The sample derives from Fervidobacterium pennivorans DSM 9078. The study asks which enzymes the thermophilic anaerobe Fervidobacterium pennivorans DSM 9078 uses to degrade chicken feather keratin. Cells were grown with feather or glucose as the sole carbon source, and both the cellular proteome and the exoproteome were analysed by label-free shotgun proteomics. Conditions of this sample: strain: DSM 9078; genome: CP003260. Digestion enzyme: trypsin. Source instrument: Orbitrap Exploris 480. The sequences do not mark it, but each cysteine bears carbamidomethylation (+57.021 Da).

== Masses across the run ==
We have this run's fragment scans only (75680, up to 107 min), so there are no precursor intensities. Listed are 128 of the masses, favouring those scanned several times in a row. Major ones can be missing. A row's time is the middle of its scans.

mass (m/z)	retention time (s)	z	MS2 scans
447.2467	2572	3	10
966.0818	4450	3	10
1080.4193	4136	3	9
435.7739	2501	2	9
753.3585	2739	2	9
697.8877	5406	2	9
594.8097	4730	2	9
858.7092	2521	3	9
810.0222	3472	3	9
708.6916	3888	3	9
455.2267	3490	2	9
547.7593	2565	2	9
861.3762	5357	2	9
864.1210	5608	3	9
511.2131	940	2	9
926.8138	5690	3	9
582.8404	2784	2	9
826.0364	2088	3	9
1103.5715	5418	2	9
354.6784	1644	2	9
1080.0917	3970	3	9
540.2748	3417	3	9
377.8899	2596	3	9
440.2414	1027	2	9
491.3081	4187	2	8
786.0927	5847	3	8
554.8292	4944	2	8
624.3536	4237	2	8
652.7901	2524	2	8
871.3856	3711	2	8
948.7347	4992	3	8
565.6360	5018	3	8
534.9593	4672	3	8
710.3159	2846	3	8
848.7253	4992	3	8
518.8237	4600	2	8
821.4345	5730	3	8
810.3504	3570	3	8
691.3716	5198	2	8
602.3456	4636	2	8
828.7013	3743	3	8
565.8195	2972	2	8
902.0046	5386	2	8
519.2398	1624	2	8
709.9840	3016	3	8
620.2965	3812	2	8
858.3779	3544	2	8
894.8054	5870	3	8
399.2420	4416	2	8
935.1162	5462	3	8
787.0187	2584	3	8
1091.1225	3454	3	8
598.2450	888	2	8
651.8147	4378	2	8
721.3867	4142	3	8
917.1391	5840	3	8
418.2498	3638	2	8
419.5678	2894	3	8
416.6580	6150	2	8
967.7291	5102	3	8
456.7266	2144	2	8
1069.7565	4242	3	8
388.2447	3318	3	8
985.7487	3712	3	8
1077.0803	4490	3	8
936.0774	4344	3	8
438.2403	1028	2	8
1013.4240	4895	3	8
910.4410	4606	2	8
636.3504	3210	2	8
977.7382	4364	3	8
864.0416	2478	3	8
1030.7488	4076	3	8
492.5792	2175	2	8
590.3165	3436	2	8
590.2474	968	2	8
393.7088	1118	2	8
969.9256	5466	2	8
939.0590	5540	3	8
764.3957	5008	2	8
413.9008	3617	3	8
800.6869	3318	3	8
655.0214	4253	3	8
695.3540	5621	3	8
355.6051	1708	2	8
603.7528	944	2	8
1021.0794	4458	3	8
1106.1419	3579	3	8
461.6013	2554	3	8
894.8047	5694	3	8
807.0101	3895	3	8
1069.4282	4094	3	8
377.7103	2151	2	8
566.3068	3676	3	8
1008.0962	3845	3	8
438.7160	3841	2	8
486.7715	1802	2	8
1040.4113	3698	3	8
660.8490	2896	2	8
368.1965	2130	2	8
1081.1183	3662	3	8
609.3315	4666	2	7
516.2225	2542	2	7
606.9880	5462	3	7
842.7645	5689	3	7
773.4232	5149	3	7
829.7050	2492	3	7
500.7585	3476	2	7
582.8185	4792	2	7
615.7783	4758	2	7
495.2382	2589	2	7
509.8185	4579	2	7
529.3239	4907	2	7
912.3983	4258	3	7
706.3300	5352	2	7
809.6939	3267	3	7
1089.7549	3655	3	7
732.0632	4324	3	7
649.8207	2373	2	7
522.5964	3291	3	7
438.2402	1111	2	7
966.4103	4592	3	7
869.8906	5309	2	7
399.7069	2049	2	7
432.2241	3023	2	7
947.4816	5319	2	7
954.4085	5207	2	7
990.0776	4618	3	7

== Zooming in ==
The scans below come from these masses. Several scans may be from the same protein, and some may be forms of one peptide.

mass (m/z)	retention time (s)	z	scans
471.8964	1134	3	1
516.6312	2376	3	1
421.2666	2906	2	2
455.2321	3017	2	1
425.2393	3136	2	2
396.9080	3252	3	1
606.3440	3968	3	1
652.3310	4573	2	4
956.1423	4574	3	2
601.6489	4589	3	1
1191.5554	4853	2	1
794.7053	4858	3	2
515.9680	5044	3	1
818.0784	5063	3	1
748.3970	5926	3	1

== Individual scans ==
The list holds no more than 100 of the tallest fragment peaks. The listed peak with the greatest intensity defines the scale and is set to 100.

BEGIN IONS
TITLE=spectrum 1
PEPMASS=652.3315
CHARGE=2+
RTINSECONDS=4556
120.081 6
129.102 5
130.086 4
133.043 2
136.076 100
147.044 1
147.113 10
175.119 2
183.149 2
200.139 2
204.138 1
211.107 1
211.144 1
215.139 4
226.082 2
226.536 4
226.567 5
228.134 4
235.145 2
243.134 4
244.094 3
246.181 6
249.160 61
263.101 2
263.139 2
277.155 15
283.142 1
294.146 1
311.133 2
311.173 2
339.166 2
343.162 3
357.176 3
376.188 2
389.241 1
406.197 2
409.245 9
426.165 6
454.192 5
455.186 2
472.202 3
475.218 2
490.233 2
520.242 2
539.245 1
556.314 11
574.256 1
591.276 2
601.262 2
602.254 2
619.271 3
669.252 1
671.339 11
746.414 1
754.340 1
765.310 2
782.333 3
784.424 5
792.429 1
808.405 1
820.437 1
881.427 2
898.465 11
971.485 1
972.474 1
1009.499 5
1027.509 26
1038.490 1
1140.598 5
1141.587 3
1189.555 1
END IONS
Interpreted peaks:
y_1 +K	147.113
y_2 +V	246.181
y_3 +Y	409.245
y_4 +F	556.314
y_5 +D	671.339
y_6 +I	784.424
y_7 +N	898.465
y_8 +E	1027.509
y_9 +L	1140.598
b_2 +YL	277.155
b_3 +E	406.197
b_4 +N	520.242
y_1-H2O	129.102
y_1-NH3	130.086
y_8-H2O	1009.499
a_2	249.160
internal-NI-CO	200.139
internal-LE-CO	215.139
internal-EN-H2O	226.082
internal-NI	228.134
internal-YV-CO	235.145
internal-LE	243.134
internal-EN	244.094
internal-DF	263.101
internal-YV	263.139
internal-LEN-H2O	339.166
internal-NID	343.162
internal-LEN	357.176
internal-IDF	376.188
internal-DFY	426.165
internal-ENID	472.202
internal-NIDF	490.233
Imm-F	120.081
Imm-Y	136.076
Interpretation: YLENIDFYVK
Confidence: 0.99
Close rivals: none close
From: Carbohydrate ABC transporter membrane protein 2, CUT1 family (Ferpe_0195, H9UA03)

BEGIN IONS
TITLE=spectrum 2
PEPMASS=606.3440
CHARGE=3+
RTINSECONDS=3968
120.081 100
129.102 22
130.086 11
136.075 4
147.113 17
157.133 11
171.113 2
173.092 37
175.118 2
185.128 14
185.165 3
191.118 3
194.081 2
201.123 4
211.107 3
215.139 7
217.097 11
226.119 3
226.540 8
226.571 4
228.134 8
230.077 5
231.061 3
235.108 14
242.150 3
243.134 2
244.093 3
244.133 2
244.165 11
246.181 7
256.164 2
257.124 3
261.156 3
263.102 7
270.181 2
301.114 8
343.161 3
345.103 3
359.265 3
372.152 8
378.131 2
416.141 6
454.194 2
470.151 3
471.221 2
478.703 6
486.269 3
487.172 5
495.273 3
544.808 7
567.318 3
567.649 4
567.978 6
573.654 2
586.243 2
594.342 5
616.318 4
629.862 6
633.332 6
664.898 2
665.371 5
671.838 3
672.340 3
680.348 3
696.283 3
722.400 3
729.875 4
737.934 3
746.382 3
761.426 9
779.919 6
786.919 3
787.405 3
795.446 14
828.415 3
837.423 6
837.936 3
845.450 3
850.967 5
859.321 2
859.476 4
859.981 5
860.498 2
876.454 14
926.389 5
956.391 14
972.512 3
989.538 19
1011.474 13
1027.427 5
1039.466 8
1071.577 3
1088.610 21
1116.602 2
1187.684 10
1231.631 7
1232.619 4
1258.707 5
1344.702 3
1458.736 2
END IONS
Interpreted peaks:
y_1 +K	147.113
y_2 +V	246.181
y_3 +I	359.265
y_12^2+	737.934
y_13^2+ +D	795.446
y_14^2+ +Q	859.476
b_2 +VQ	228.134
b_3 +D	343.161
b_12^2+	729.875
y_1-H2O	129.102
y_1-NH3	130.086
y_14-NH3^2+	850.967
b_2-NH3	211.107
Imm-F	120.081
y_14^2+ M+1	859.981
Interpretation: VQDFKDRDLLVEIVK
Confidence: 0.99
Close rivals: none close
From: Carbohydrate ABC transporter membrane protein 2, CUT1 family (Ferpe_0195, H9UA03)

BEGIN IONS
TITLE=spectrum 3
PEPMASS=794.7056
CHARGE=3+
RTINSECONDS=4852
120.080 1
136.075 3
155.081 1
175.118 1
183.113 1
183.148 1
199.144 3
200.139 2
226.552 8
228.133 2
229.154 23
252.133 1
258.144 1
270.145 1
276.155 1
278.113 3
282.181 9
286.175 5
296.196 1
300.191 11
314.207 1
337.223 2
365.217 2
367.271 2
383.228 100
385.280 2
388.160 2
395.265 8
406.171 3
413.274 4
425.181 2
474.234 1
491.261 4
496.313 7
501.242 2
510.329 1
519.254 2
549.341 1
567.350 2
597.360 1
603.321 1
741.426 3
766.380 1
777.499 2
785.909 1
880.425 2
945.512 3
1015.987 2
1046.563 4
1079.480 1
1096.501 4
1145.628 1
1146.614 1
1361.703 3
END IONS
Interpreted peaks:
y_1 +R	175.118
y_5	603.321
y_6 +Y	766.380
y_7 +N	880.425
y_9 +SE	1096.501
b_2 +YN	278.113
b_3 +F	425.181
y_9-NH3	1079.480
Imm-F	120.080
Imm-Y	136.075
Interpretation: YNFVYSGINEVSENYNNTVR
Confidence: 0.90
Close rivals: none close
From: Carbohydrate ABC transporter membrane protein 2, CUT1 family (Ferpe_0195, H9UA03)

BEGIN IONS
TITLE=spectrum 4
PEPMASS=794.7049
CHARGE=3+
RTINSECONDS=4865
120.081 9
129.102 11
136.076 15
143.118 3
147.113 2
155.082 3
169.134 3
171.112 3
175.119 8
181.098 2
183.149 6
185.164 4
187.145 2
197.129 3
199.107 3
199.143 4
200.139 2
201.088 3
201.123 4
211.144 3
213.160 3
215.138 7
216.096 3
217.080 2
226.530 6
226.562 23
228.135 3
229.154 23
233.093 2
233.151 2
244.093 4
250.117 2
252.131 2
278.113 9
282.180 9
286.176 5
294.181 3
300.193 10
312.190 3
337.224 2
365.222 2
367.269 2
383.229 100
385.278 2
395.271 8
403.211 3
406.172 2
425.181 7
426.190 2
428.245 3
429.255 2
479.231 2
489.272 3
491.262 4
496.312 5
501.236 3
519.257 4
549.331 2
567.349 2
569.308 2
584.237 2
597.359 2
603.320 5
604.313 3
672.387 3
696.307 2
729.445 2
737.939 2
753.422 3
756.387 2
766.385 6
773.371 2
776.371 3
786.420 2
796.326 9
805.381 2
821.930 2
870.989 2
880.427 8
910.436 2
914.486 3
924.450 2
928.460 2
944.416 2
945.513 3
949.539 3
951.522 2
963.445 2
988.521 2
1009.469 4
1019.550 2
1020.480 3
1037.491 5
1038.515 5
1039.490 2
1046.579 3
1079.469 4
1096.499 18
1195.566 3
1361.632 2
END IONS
The same precursor as scan 3 and at about the same time. The peaks in common include scan 3's b_2, b_3, y_1, y_5, y_6, y_7 and y_9.
Interpreted peaks:
y_1 +R	175.119
y_4 +NTV	489.272
y_5 +N	603.320
y_6 +Y	766.385
y_7 +N	880.427
y_8 +E	1009.469
y_9 +S	1096.499
y_10 +V	1195.566
y_13^2+ +INE	776.371
b_2 +YN	278.113
b_3 +F	425.181
y_9-NH3	1079.469
a_2	250.117
Imm-F	120.081
Imm-Y	136.076
Interpretation: YNFVYSGINEVSENYNNTVR
Confidence: 0.99
Close rivals: none close
From: Carbohydrate ABC transporter membrane protein 2, CUT1 family (Ferpe_0195, H9UA03)

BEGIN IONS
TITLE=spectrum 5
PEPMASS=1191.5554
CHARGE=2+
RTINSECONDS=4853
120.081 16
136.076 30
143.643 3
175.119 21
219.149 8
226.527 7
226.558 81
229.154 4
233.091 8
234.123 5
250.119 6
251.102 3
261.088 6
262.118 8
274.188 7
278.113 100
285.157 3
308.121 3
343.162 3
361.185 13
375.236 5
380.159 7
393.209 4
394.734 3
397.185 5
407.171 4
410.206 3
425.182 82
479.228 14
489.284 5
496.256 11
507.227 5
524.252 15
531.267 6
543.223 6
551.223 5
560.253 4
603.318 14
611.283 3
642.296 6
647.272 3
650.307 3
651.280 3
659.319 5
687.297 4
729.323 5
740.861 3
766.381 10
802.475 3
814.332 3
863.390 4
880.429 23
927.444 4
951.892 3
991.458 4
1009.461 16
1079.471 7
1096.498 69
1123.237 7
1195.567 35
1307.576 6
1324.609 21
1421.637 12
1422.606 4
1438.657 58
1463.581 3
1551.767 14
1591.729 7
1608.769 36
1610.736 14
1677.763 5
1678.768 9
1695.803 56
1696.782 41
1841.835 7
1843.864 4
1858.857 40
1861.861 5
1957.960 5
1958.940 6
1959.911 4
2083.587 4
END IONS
The same neutral mass as scan 3, at another charge and at about the same time. Recurring here: scan 3's b_2, b_3, y_1, y_5, y_6, y_7 and y_9.
Interpreted peaks:
y_1 +R	175.119
y_2 +V	274.188
y_3 +T	375.236
y_4 +N	489.284
y_5 +N	603.318
y_6 +Y	766.381
y_7 +N	880.429
y_8 +E	1009.461
y_9 +S	1096.498
y_10 +V	1195.567
y_11 +E	1324.609
y_12 +N	1438.657
y_13 +I	1551.767
y_14 +G	1608.769
y_15 +S	1695.803
y_16 +Y	1858.857
y_17 +V	1957.960
b_2 +YN	278.113
b_3 +F	425.182
b_4 +V	524.252
y_7-NH3	863.390
y_8-H2O	991.458
y_9-NH3	1079.471
y_11-NH3	1307.576
y_12-NH3	1421.637
y_14-NH3	1591.729
y_15-H2O	1677.763
y_15-NH3	1678.768
y_16-NH3	1841.835
b_2-NH3	261.088
b_3-H2O	407.171
b_4-NH3	507.227
b_7-NH3	814.332
a_2	250.119
a_3	397.185
a_4	496.256
internal-YS-H2O	233.091
internal-NF-CO	234.123
internal-YS	251.102
internal-NF	262.118
internal-GIN	285.157
internal-NEV	343.162
internal-NFV	361.185
internal-FVY	410.206
Imm-F	120.081
Imm-Y	136.076
Interpretation: YNFVYSGINEVSENYNNTVR
Confidence: 0.99
Close rivals: none close
From: Carbohydrate ABC transporter membrane protein 2, CUT1 family (Ferpe_0195, H9UA03)

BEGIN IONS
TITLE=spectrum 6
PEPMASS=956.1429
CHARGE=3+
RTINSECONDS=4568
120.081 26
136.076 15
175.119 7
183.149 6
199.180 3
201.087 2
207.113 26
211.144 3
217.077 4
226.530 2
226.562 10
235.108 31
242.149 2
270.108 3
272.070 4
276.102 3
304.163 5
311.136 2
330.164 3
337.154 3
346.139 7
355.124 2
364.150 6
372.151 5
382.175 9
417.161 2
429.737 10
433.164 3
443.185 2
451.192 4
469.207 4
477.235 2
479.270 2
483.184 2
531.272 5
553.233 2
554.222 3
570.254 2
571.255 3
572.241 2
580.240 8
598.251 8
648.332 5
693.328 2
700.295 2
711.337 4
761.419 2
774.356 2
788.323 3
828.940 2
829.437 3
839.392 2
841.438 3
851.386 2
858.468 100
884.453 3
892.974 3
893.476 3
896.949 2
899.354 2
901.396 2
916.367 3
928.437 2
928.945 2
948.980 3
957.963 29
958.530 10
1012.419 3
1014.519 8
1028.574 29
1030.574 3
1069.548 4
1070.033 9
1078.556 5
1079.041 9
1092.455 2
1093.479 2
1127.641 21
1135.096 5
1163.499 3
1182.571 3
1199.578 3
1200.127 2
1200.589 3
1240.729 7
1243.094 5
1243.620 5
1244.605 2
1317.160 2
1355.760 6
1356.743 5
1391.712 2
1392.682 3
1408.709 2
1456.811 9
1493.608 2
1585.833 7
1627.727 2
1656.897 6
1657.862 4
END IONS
Interpreted peaks:
y_1 +R	175.119
y_2 +E	304.163
y_5 +SKE	648.332
y_6 +L	761.419
y_7 +P	858.468
y_7^2+	429.737
y_8^2+ +V	479.270
y_9 +A	1028.574
y_10 +V	1127.641
y_11 +I	1240.729
y_12 +D	1355.760
y_13 +T	1456.811
y_14 +E	1585.833
y_15 +A	1656.897
y_15^2+	828.940
y_16^2+ +Q	892.974
y_18^2+ +NE	1014.519
y_19^2+ +Q	1078.556
y_20^2+ +I	1135.096
b_2 +AY	235.108
b_3 +F	382.175
b_4 +S	469.207
b_5 +E	598.251
b_6 +I	711.337
b_7 +Q	839.392
y_7-NH3	841.438
y_16-NH3^2+	884.453
y_17-NH3^2+	948.980
y_19-H2O^2+	1069.548
y_19-NH3^2+	1070.033
b_4-H2O	451.192
b_5-H2O	580.240
b_6-H2O	693.328
a_2	207.113
a_5	570.254
internal-PL-CO	183.149
internal-AE	201.087
internal-PL	211.144
internal-IQ	242.149
internal-SEI	330.164
internal-FSE-H2O	346.139
internal-FSE	364.150
internal-QNE	372.151
internal-AETD	417.161
internal-NEQA	443.185
internal-FSEI	477.235
Imm-F	120.081
Imm-Y	136.076
y_15^2+ M+1	829.437
y_16^2+ M+1	893.476
Interpretation: AYFSEIQNEQAETDIVAVPLSKEER
Confidence: 0.99
Close rivals: none close
From: Carbohydrate ABC transporter membrane protein 2, CUT1 family (Ferpe_0195, H9UA03)

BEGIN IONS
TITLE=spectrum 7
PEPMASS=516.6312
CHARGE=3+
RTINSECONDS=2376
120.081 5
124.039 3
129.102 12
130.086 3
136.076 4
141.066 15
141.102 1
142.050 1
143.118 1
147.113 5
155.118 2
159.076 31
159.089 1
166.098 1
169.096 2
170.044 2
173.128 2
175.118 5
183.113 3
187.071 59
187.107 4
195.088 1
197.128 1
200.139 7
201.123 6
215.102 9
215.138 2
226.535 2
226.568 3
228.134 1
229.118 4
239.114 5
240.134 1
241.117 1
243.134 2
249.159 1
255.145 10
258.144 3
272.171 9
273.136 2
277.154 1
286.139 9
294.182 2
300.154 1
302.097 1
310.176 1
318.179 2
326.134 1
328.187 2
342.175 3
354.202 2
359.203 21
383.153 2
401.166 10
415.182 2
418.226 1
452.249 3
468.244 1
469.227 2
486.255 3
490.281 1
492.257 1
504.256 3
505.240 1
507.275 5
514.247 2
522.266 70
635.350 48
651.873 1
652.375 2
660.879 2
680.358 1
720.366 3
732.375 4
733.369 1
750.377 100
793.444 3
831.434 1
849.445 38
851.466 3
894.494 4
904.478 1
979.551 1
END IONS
Interpreted peaks:
y_1 +K	147.113
y_2 +Y	310.176
y_7	851.466
y_8 +K	979.551
y_8^2+	490.281
y_11^2+ +ELV	660.879
b_2 +NI	228.134
y_1-H2O	129.102
y_1-NH3	130.086
y_11-H2O^2+	651.873
b_4-H2O	452.249
a_2	200.139
Imm-Y	136.076
y_11-H2O^2+ M+1	652.375
Interpretation: NIELVKAEVNKYK
Confidence: 0.90
Close rivals: none close
From: Carbohydrate ABC transporter membrane protein 2, CUT1 family (Ferpe_0195, H9UA03)

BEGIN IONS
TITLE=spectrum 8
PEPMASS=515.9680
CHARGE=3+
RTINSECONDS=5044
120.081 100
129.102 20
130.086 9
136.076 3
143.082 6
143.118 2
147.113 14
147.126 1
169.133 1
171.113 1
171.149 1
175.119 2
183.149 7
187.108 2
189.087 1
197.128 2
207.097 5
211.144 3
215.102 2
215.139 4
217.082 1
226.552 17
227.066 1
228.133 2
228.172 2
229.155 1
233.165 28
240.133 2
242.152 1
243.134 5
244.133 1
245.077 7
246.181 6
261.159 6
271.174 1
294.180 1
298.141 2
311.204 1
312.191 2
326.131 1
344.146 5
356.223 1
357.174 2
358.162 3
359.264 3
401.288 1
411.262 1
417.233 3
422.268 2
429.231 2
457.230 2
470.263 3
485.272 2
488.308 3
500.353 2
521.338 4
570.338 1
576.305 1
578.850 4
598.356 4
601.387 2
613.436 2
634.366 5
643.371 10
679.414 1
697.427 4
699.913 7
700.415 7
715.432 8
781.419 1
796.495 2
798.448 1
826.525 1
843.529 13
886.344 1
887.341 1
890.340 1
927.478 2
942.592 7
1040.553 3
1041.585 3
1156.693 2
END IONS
Interpreted peaks:
y_1 +K	147.113
y_2 +V	246.181
y_3 +L	359.264
y_4 +E	488.308
y_5 +I	601.387
y_6 +N	715.432
y_7 +K	843.529
y_7^2+	422.268
y_8 +V	942.592
y_9^2+ +V	521.338
y_10 +D	1156.693
y_10^2+	578.850
y_11^2+ +E	643.371
y_12^2+ +L	699.913
b_2 +FL	261.159
y_1-H2O	129.102
y_1-NH3	130.086
y_2-H2O	228.172
y_2-NH3	229.155
y_6-H2O	697.427
y_10-NH3^2+	570.338
y_11-H2O^2+	634.366
a_2	233.165
internal-DV-CO	187.108
internal-DV	215.102
internal-LE-CO	215.139
internal-ED-CO	217.082
internal-ED-H2O	227.066
internal-NI	228.133
internal-LE	243.134
internal-ED	245.077
internal-EDV	344.146
internal-NIE	357.174
internal-LED	358.162
internal-LEDV	457.230
internal-NIEL	470.263
internal-KNIE	485.272
Imm-F	120.081
y_12^2+ M+1	700.415
Interpretation: FLEDVVKNIELVK
Confidence: 0.99
Close rivals: none close
From: Carbohydrate ABC transporter membrane protein 2, CUT1 family (Ferpe_0195, H9UA03)

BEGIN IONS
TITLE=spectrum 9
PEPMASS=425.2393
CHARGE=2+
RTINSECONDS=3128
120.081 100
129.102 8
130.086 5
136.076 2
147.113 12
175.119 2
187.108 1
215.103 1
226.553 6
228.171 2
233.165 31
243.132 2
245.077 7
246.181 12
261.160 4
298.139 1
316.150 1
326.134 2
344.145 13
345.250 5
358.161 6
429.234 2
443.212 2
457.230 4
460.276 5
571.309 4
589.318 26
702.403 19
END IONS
Against scan 8, the neutral mass is about 696.42 Da lighter. Recurring here: that scan's b_2, y_1 and y_2. Moved by the same mass: that scan's y_10 to 460.276 (y_4 here).
Interpreted peaks:
y_1 +K	147.113
y_2 +V	246.181
y_3 +V	345.250
y_4 +D	460.276
y_5 +E	589.318
y_6 +L	702.403
b_2 +FL	261.160
y_1-H2O	129.102
y_1-NH3	130.086
y_2-H2O	228.171
y_5-H2O	571.309
a_2	233.165
internal-DV-CO	187.108
internal-DV	215.103
internal-LE	243.132
internal-ED	245.077
internal-EDV-H2O	326.134
internal-EDV	344.145
internal-LED	358.161
internal-EDVV	443.212
internal-LEDV	457.230
Imm-F	120.081
Interpretation: FLEDVVK
Confidence: 0.99
Close rivals: none close
From: Carbohydrate ABC transporter membrane protein 2, CUT1 family (Ferpe_0195, H9UA03)

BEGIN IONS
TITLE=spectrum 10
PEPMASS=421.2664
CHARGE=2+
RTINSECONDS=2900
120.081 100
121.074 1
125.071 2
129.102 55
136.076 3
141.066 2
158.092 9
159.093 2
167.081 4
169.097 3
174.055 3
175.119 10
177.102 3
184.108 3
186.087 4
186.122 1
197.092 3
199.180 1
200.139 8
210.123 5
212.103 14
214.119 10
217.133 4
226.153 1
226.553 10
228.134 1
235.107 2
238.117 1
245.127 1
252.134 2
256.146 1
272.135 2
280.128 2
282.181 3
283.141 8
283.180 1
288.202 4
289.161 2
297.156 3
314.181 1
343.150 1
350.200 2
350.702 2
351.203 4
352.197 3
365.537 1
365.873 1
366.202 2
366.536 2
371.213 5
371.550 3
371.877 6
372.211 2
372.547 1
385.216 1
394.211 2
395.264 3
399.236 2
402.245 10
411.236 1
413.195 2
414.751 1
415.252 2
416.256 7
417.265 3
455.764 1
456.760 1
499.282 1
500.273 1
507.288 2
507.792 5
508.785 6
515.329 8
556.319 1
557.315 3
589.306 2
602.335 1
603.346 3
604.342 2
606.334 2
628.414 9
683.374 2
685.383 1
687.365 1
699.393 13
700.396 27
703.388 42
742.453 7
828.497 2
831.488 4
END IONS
Interpreted peaks:
y_1 +R	175.119
y_2 +N	289.161
y_3 +I	402.245
y_4 +L	515.329
y_5 +L	628.414
y_6 +N	742.453
b_2 +VN	214.119
y_1-NH3	158.092
y_2-NH3	272.135
y_3-NH3	385.216
b_2-NH3	197.092
a_2	186.122
Interpretation: VNLLINR
Confidence: 0.90
Close rivals: none close
From: Carbohydrate ABC transporter membrane protein 2, CUT1 family (Ferpe_0195, H9UA03)

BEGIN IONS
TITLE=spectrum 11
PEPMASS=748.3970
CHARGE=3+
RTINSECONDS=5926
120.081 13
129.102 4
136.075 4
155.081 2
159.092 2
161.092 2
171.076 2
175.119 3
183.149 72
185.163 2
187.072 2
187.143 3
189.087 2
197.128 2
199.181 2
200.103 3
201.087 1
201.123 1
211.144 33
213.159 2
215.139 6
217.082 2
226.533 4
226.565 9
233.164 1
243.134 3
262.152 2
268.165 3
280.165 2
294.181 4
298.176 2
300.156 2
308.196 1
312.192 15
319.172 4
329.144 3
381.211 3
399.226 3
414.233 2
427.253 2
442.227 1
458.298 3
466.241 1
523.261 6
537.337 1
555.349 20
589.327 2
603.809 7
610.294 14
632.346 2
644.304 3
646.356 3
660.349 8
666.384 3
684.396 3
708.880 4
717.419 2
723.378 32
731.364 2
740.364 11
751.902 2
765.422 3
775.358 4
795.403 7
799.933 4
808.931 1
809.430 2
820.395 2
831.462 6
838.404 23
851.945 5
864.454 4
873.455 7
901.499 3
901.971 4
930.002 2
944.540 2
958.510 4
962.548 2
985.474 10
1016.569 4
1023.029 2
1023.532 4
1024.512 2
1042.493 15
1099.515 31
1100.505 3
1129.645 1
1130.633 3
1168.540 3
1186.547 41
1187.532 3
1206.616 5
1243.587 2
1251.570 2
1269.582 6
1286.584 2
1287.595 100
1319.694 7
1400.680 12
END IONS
Interpreted peaks:
y_1 +R	175.119
y_2 +S	262.152
y_5 +DVL	589.327
y_6 +K	717.419
y_9 +DAI	1016.569
y_10 +I	1129.645
y_14^2+	795.403
y_15^2+ +L	851.945
b_3 +AGA	200.103
b_4 +E	329.144
b_5 +I	442.227
b_10	985.474
a_5	414.233
Interpretation: AGAEIVLSDEEIDAIKDVLSR
Confidence: 0.90
Close rivals: none close
From: Carbohydrate ABC transporter membrane protein 2, CUT1 family (Ferpe_0195, H9UA03)

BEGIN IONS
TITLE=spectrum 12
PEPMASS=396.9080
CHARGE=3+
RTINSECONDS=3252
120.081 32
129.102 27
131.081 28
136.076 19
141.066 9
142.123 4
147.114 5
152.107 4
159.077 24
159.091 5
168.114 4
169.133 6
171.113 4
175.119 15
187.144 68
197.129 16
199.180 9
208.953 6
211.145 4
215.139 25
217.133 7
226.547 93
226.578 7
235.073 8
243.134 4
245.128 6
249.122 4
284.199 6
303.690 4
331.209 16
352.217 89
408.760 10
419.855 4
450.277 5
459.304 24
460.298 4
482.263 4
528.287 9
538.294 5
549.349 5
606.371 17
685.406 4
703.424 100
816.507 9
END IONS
Interpreted peaks:
y_1 +R	175.119
y_3 +GV	331.209
y_4 +K	459.304
y_5 +F	606.371
y_5^2+	303.690
y_6 +P	703.424
y_6^2+	352.217
y_7 +I	816.507
y_7^2+	408.760
b_2 +GT	159.077
y_8-H2O^2+	450.277
b_2-H2O	141.066
a_2	131.081
internal-TL-CO	187.144
internal-TL-H2O	197.129
internal-IP	211.145
internal-TL	215.139
internal-PF-CO	217.133
internal-PF	245.128
Imm-F	120.081
Interpretation: GTLTIPFKGVR
Confidence: 0.99
Close rivals: none close
From: Carbohydrate ABC transporter membrane protein 2, CUT1 family (Ferpe_0195, H9UA03)

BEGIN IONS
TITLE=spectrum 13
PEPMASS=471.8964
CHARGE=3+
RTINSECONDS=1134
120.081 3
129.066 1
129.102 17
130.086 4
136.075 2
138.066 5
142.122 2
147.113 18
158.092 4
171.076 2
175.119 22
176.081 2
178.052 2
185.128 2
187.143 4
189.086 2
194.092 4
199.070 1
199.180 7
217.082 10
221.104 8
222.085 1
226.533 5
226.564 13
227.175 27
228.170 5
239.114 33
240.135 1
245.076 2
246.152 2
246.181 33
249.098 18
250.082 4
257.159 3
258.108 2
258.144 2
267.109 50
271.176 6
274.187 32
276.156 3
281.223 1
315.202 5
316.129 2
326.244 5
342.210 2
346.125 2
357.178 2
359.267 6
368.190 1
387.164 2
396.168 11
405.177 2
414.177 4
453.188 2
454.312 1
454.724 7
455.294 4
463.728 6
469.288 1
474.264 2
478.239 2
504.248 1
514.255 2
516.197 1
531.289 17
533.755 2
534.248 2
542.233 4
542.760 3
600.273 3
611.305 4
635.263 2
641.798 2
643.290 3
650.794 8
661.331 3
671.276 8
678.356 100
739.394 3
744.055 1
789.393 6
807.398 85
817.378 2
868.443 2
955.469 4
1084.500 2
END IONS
Interpreted peaks:
y_1 +K	147.113
y_2 +E	276.156
y_5 +STF	611.305
y_6 +K	739.394
y_7 +E	868.443
y_8 +S	955.469
y_8^2+	478.239
y_9 +E	1084.500
y_9^2+	542.760
y_10^2+ +D	600.273
y_11^2+ +T	650.794
y_1-H2O	129.102
y_1-NH3	130.086
y_2-H2O	258.144
y_9-H2O^2+	533.755
y_9-NH3^2+	534.248
y_11-H2O^2+	641.798
a_2	187.143
Imm-F	120.081
Interpretation: ITDESEKSTFEK
Confidence: 0.90
Close rivals: none close
From: Carbohydrate ABC transporter membrane protein 2, CUT1 family (Ferpe_0195, H9UA03)

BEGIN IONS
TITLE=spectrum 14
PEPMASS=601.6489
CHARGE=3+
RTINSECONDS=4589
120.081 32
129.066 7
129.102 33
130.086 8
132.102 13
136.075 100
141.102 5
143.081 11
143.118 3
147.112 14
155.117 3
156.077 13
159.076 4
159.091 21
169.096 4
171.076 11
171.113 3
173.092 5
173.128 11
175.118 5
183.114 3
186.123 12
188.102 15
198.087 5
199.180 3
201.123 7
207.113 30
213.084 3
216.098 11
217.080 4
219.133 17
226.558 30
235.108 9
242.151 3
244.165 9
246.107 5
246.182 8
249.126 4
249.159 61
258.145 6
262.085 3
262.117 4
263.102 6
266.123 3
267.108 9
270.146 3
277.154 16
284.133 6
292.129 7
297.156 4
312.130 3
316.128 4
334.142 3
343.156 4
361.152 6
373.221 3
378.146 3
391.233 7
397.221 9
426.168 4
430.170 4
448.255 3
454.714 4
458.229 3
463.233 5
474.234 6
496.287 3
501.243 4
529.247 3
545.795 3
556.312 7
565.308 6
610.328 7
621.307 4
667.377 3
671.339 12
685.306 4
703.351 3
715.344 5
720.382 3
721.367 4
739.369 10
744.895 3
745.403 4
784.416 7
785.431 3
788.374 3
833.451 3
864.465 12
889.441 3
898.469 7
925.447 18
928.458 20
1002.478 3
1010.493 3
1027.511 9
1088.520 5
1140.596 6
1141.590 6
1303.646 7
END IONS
Compared with scan 1, this peptide measures about 499.28 Da heavier. The peaks in common include scan 1's y_1, y_2, y_4, y_5, y_6, y_7, y_8 and y_9.
Interpreted peaks:
y_1 +K	147.112
y_2 +V	246.182
y_4 +FY	556.312
y_5 +D	671.339
y_6 +I	784.416
y_7 +N	898.469
y_8 +E	1027.511
y_9 +L	1140.596
y_10 +Y	1303.646
y_12^2+ +GK	744.895
b_2 +NT	216.098
y_1-H2O	129.102
y_1-NH3	130.086
y_3-H2O	391.233
y_4-NH3^2+	270.146
y_8-NH3	1010.493
y_13-H2O^2+	785.431
b_2-H2O	198.087
b_3-H2O	297.156
b_9-NH3	1002.478
a_2	188.102
internal-TVG	258.145
internal-DFY	426.168
internal-VGKY	448.255
Imm-F	120.081
Imm-Y	136.075
y_12^2+ M+1	745.403
y_9 M+1	1141.590
Interpretation: NTVGKYLENIDFYVK
Confidence: 0.99
Close rivals: none close
From: Carbohydrate ABC transporter membrane protein 2, CUT1 family (Ferpe_0195, H9UA03)
Probably mixed in: IYWENVLQH/2 at m/z 601.30, with y_1 156.077, b_2 277.154, y_2 284.133, y_3 397.221, b_3 463.233, y_4 496.287, y_5 610.328, y_6 739.369, y_8 1088.520

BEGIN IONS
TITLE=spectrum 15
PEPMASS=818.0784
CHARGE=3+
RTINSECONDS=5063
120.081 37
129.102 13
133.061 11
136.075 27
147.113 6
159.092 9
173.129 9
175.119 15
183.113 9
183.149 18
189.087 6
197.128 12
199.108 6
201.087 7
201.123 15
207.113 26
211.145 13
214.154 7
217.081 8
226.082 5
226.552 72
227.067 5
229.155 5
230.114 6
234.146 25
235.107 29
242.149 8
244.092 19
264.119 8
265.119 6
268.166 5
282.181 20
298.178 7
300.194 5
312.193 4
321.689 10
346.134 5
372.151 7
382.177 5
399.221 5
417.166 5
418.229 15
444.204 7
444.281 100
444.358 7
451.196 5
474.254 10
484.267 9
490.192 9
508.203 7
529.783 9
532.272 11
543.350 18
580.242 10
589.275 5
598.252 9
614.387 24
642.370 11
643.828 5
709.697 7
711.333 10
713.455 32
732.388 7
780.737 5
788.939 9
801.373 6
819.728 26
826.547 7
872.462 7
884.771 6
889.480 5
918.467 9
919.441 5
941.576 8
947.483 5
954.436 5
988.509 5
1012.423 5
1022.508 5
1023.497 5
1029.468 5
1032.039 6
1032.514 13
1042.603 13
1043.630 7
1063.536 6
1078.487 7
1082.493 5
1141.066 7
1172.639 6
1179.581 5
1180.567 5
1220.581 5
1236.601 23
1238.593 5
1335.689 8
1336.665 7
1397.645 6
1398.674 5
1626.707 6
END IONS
Against scan 6, the neutral mass is about 414.19 Da lighter. Shared peaks include scan 6's b_2, b_3, b_5 and b_6. Moved by the same mass: scan 6's y_5 to 234.146 (y_2 here), y_7 to 444.281 (y_4 here), y_9 to 614.387 (y_6 here), y_10 to 713.455 (y_7 here), y_11 to 826.547 (y_8 here).
Interpreted peaks:
y_1 +K	147.113
y_2 +S	234.146
y_4 +PL	444.281
y_5 +V	543.350
y_6 +A	614.387
y_7 +V	713.455
y_8 +I	826.547
y_9 +D	941.576
y_10 +T	1042.603
b_2 +AY	235.107
b_3 +F	382.177
b_5 +SE	598.252
b_6 +I	711.333
b_9 +QNE	1082.493
b_14	1626.707
y_1-H2O	129.102
b_4-H2O	451.196
b_5-H2O	580.242
a_2	207.113
internal-AVP	268.166
internal-PLS	298.178
internal-QNE	372.151
internal-DIVA	399.221
Imm-F	120.081
Imm-Y	136.075
Interpretation: AYFSEIQNEQAETDIVAVPLSK
Confidence: 0.99
Close rivals: none close
From: Carbohydrate ABC transporter membrane protein 2, CUT1 family (Ferpe_0195, H9UA03)

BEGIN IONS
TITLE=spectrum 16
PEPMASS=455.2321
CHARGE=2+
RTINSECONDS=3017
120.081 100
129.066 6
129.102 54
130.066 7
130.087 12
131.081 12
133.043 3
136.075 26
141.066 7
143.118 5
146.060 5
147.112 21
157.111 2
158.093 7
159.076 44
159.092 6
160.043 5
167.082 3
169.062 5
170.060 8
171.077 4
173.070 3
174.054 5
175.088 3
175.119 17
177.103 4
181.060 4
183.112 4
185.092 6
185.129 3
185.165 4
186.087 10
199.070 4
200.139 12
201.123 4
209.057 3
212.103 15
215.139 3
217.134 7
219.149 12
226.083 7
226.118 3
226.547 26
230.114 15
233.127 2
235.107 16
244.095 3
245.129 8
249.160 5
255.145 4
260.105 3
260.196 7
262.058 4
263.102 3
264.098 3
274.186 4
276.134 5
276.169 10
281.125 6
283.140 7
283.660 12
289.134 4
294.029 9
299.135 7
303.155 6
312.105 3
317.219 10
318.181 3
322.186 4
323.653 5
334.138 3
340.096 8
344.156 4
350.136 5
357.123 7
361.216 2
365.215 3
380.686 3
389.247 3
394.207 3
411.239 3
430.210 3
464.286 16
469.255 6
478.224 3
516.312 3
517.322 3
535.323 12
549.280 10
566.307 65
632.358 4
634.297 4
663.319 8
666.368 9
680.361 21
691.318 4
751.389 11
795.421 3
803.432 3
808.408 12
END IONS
Interpreted peaks:
y_1 +R	175.119
y_2 +F	322.186
y_3 +F	469.255
y_4 +P	566.307
y_4^2+	283.660
y_6 +AN	751.389
y_7 +G	808.408
b_2 +TG	159.076
b_3 +A	230.114
b_4 +N	344.156
y_1-NH3	158.093
y_4-NH3	549.280
y_5-NH3	663.319
b_2-H2O	141.066
b_3-H2O	212.103
a_2	131.081
internal-GA	129.066
internal-AN	186.087
internal-PF-CO	217.134
internal-PF	245.129
internal-ANP	283.140
internal-ANPF	430.210
Imm-F	120.081
Interpretation: TGANPFFR
Confidence: 0.99
Close rivals: none close
From: Carbohydrate ABC transporter membrane protein 2, CUT1 family (Ferpe_0195, H9UA03)

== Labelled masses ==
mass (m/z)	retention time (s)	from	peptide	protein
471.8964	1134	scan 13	ITDESEKSTFEK	Carbohydrate ABC transporter membrane protein 2, CUT1 family (H9UA03)
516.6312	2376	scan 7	NIELVKAEVNKYK	Carbohydrate ABC transporter membrane protein 2, CUT1 family (H9UA03)
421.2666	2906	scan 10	VNLLINR	Carbohydrate ABC transporter membrane protein 2, CUT1 family (H9UA03)
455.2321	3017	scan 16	TGANPFFR	Carbohydrate ABC transporter membrane protein 2, CUT1 family (H9UA03)
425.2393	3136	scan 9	FLEDVVK	Carbohydrate ABC transporter membrane protein 2, CUT1 family (H9UA03)
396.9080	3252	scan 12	GTLTIPFKGVR	Carbohydrate ABC transporter membrane protein 2, CUT1 family (H9UA03)
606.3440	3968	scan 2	VQDFKDRDLLVEIVK	Carbohydrate ABC transporter membrane protein 2, CUT1 family (H9UA03)
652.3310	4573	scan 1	YLENIDFYVK	Carbohydrate ABC transporter membrane protein 2, CUT1 family (H9UA03)
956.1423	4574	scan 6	AYFSEIQNEQAETDIVAVPLSKEER	Carbohydrate ABC transporter membrane protein 2, CUT1 family (H9UA03)
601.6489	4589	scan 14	NTVGKYLENIDFYVK	Carbohydrate ABC transporter membrane protein 2, CUT1 family (H9UA03)
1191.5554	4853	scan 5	YNFVYSGINEVSENYNNTVR	Carbohydrate ABC transporter membrane protein 2, CUT1 family (H9UA03)
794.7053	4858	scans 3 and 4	YNFVYSGINEVSENYNNTVR	Carbohydrate ABC transporter membrane protein 2, CUT1 family (H9UA03)
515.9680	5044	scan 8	FLEDVVKNIELVK	Carbohydrate ABC transporter membrane protein 2, CUT1 family (H9UA03)
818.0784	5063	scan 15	AYFSEIQNEQAETDIVAVPLSK	Carbohydrate ABC transporter membrane protein 2, CUT1 family (H9UA03)
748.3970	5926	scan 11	AGAEIVLSDEEIDAIKDVLSR	Carbohydrate ABC transporter membrane protein 2, CUT1 family (H9UA03)

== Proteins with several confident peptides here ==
- Scans 1, 2, 3, 4, 5, 6, 7, 8, 9, 10, 11, 12, 13, 14, 15 and 16: 14 peptides of Carbohydrate ABC transporter membrane protein 2, CUT1 family (Ferpe_0195, H9UA03). These scans cover residues 99-109, 152-159, 189-276 and 279-325 of its 719 residues.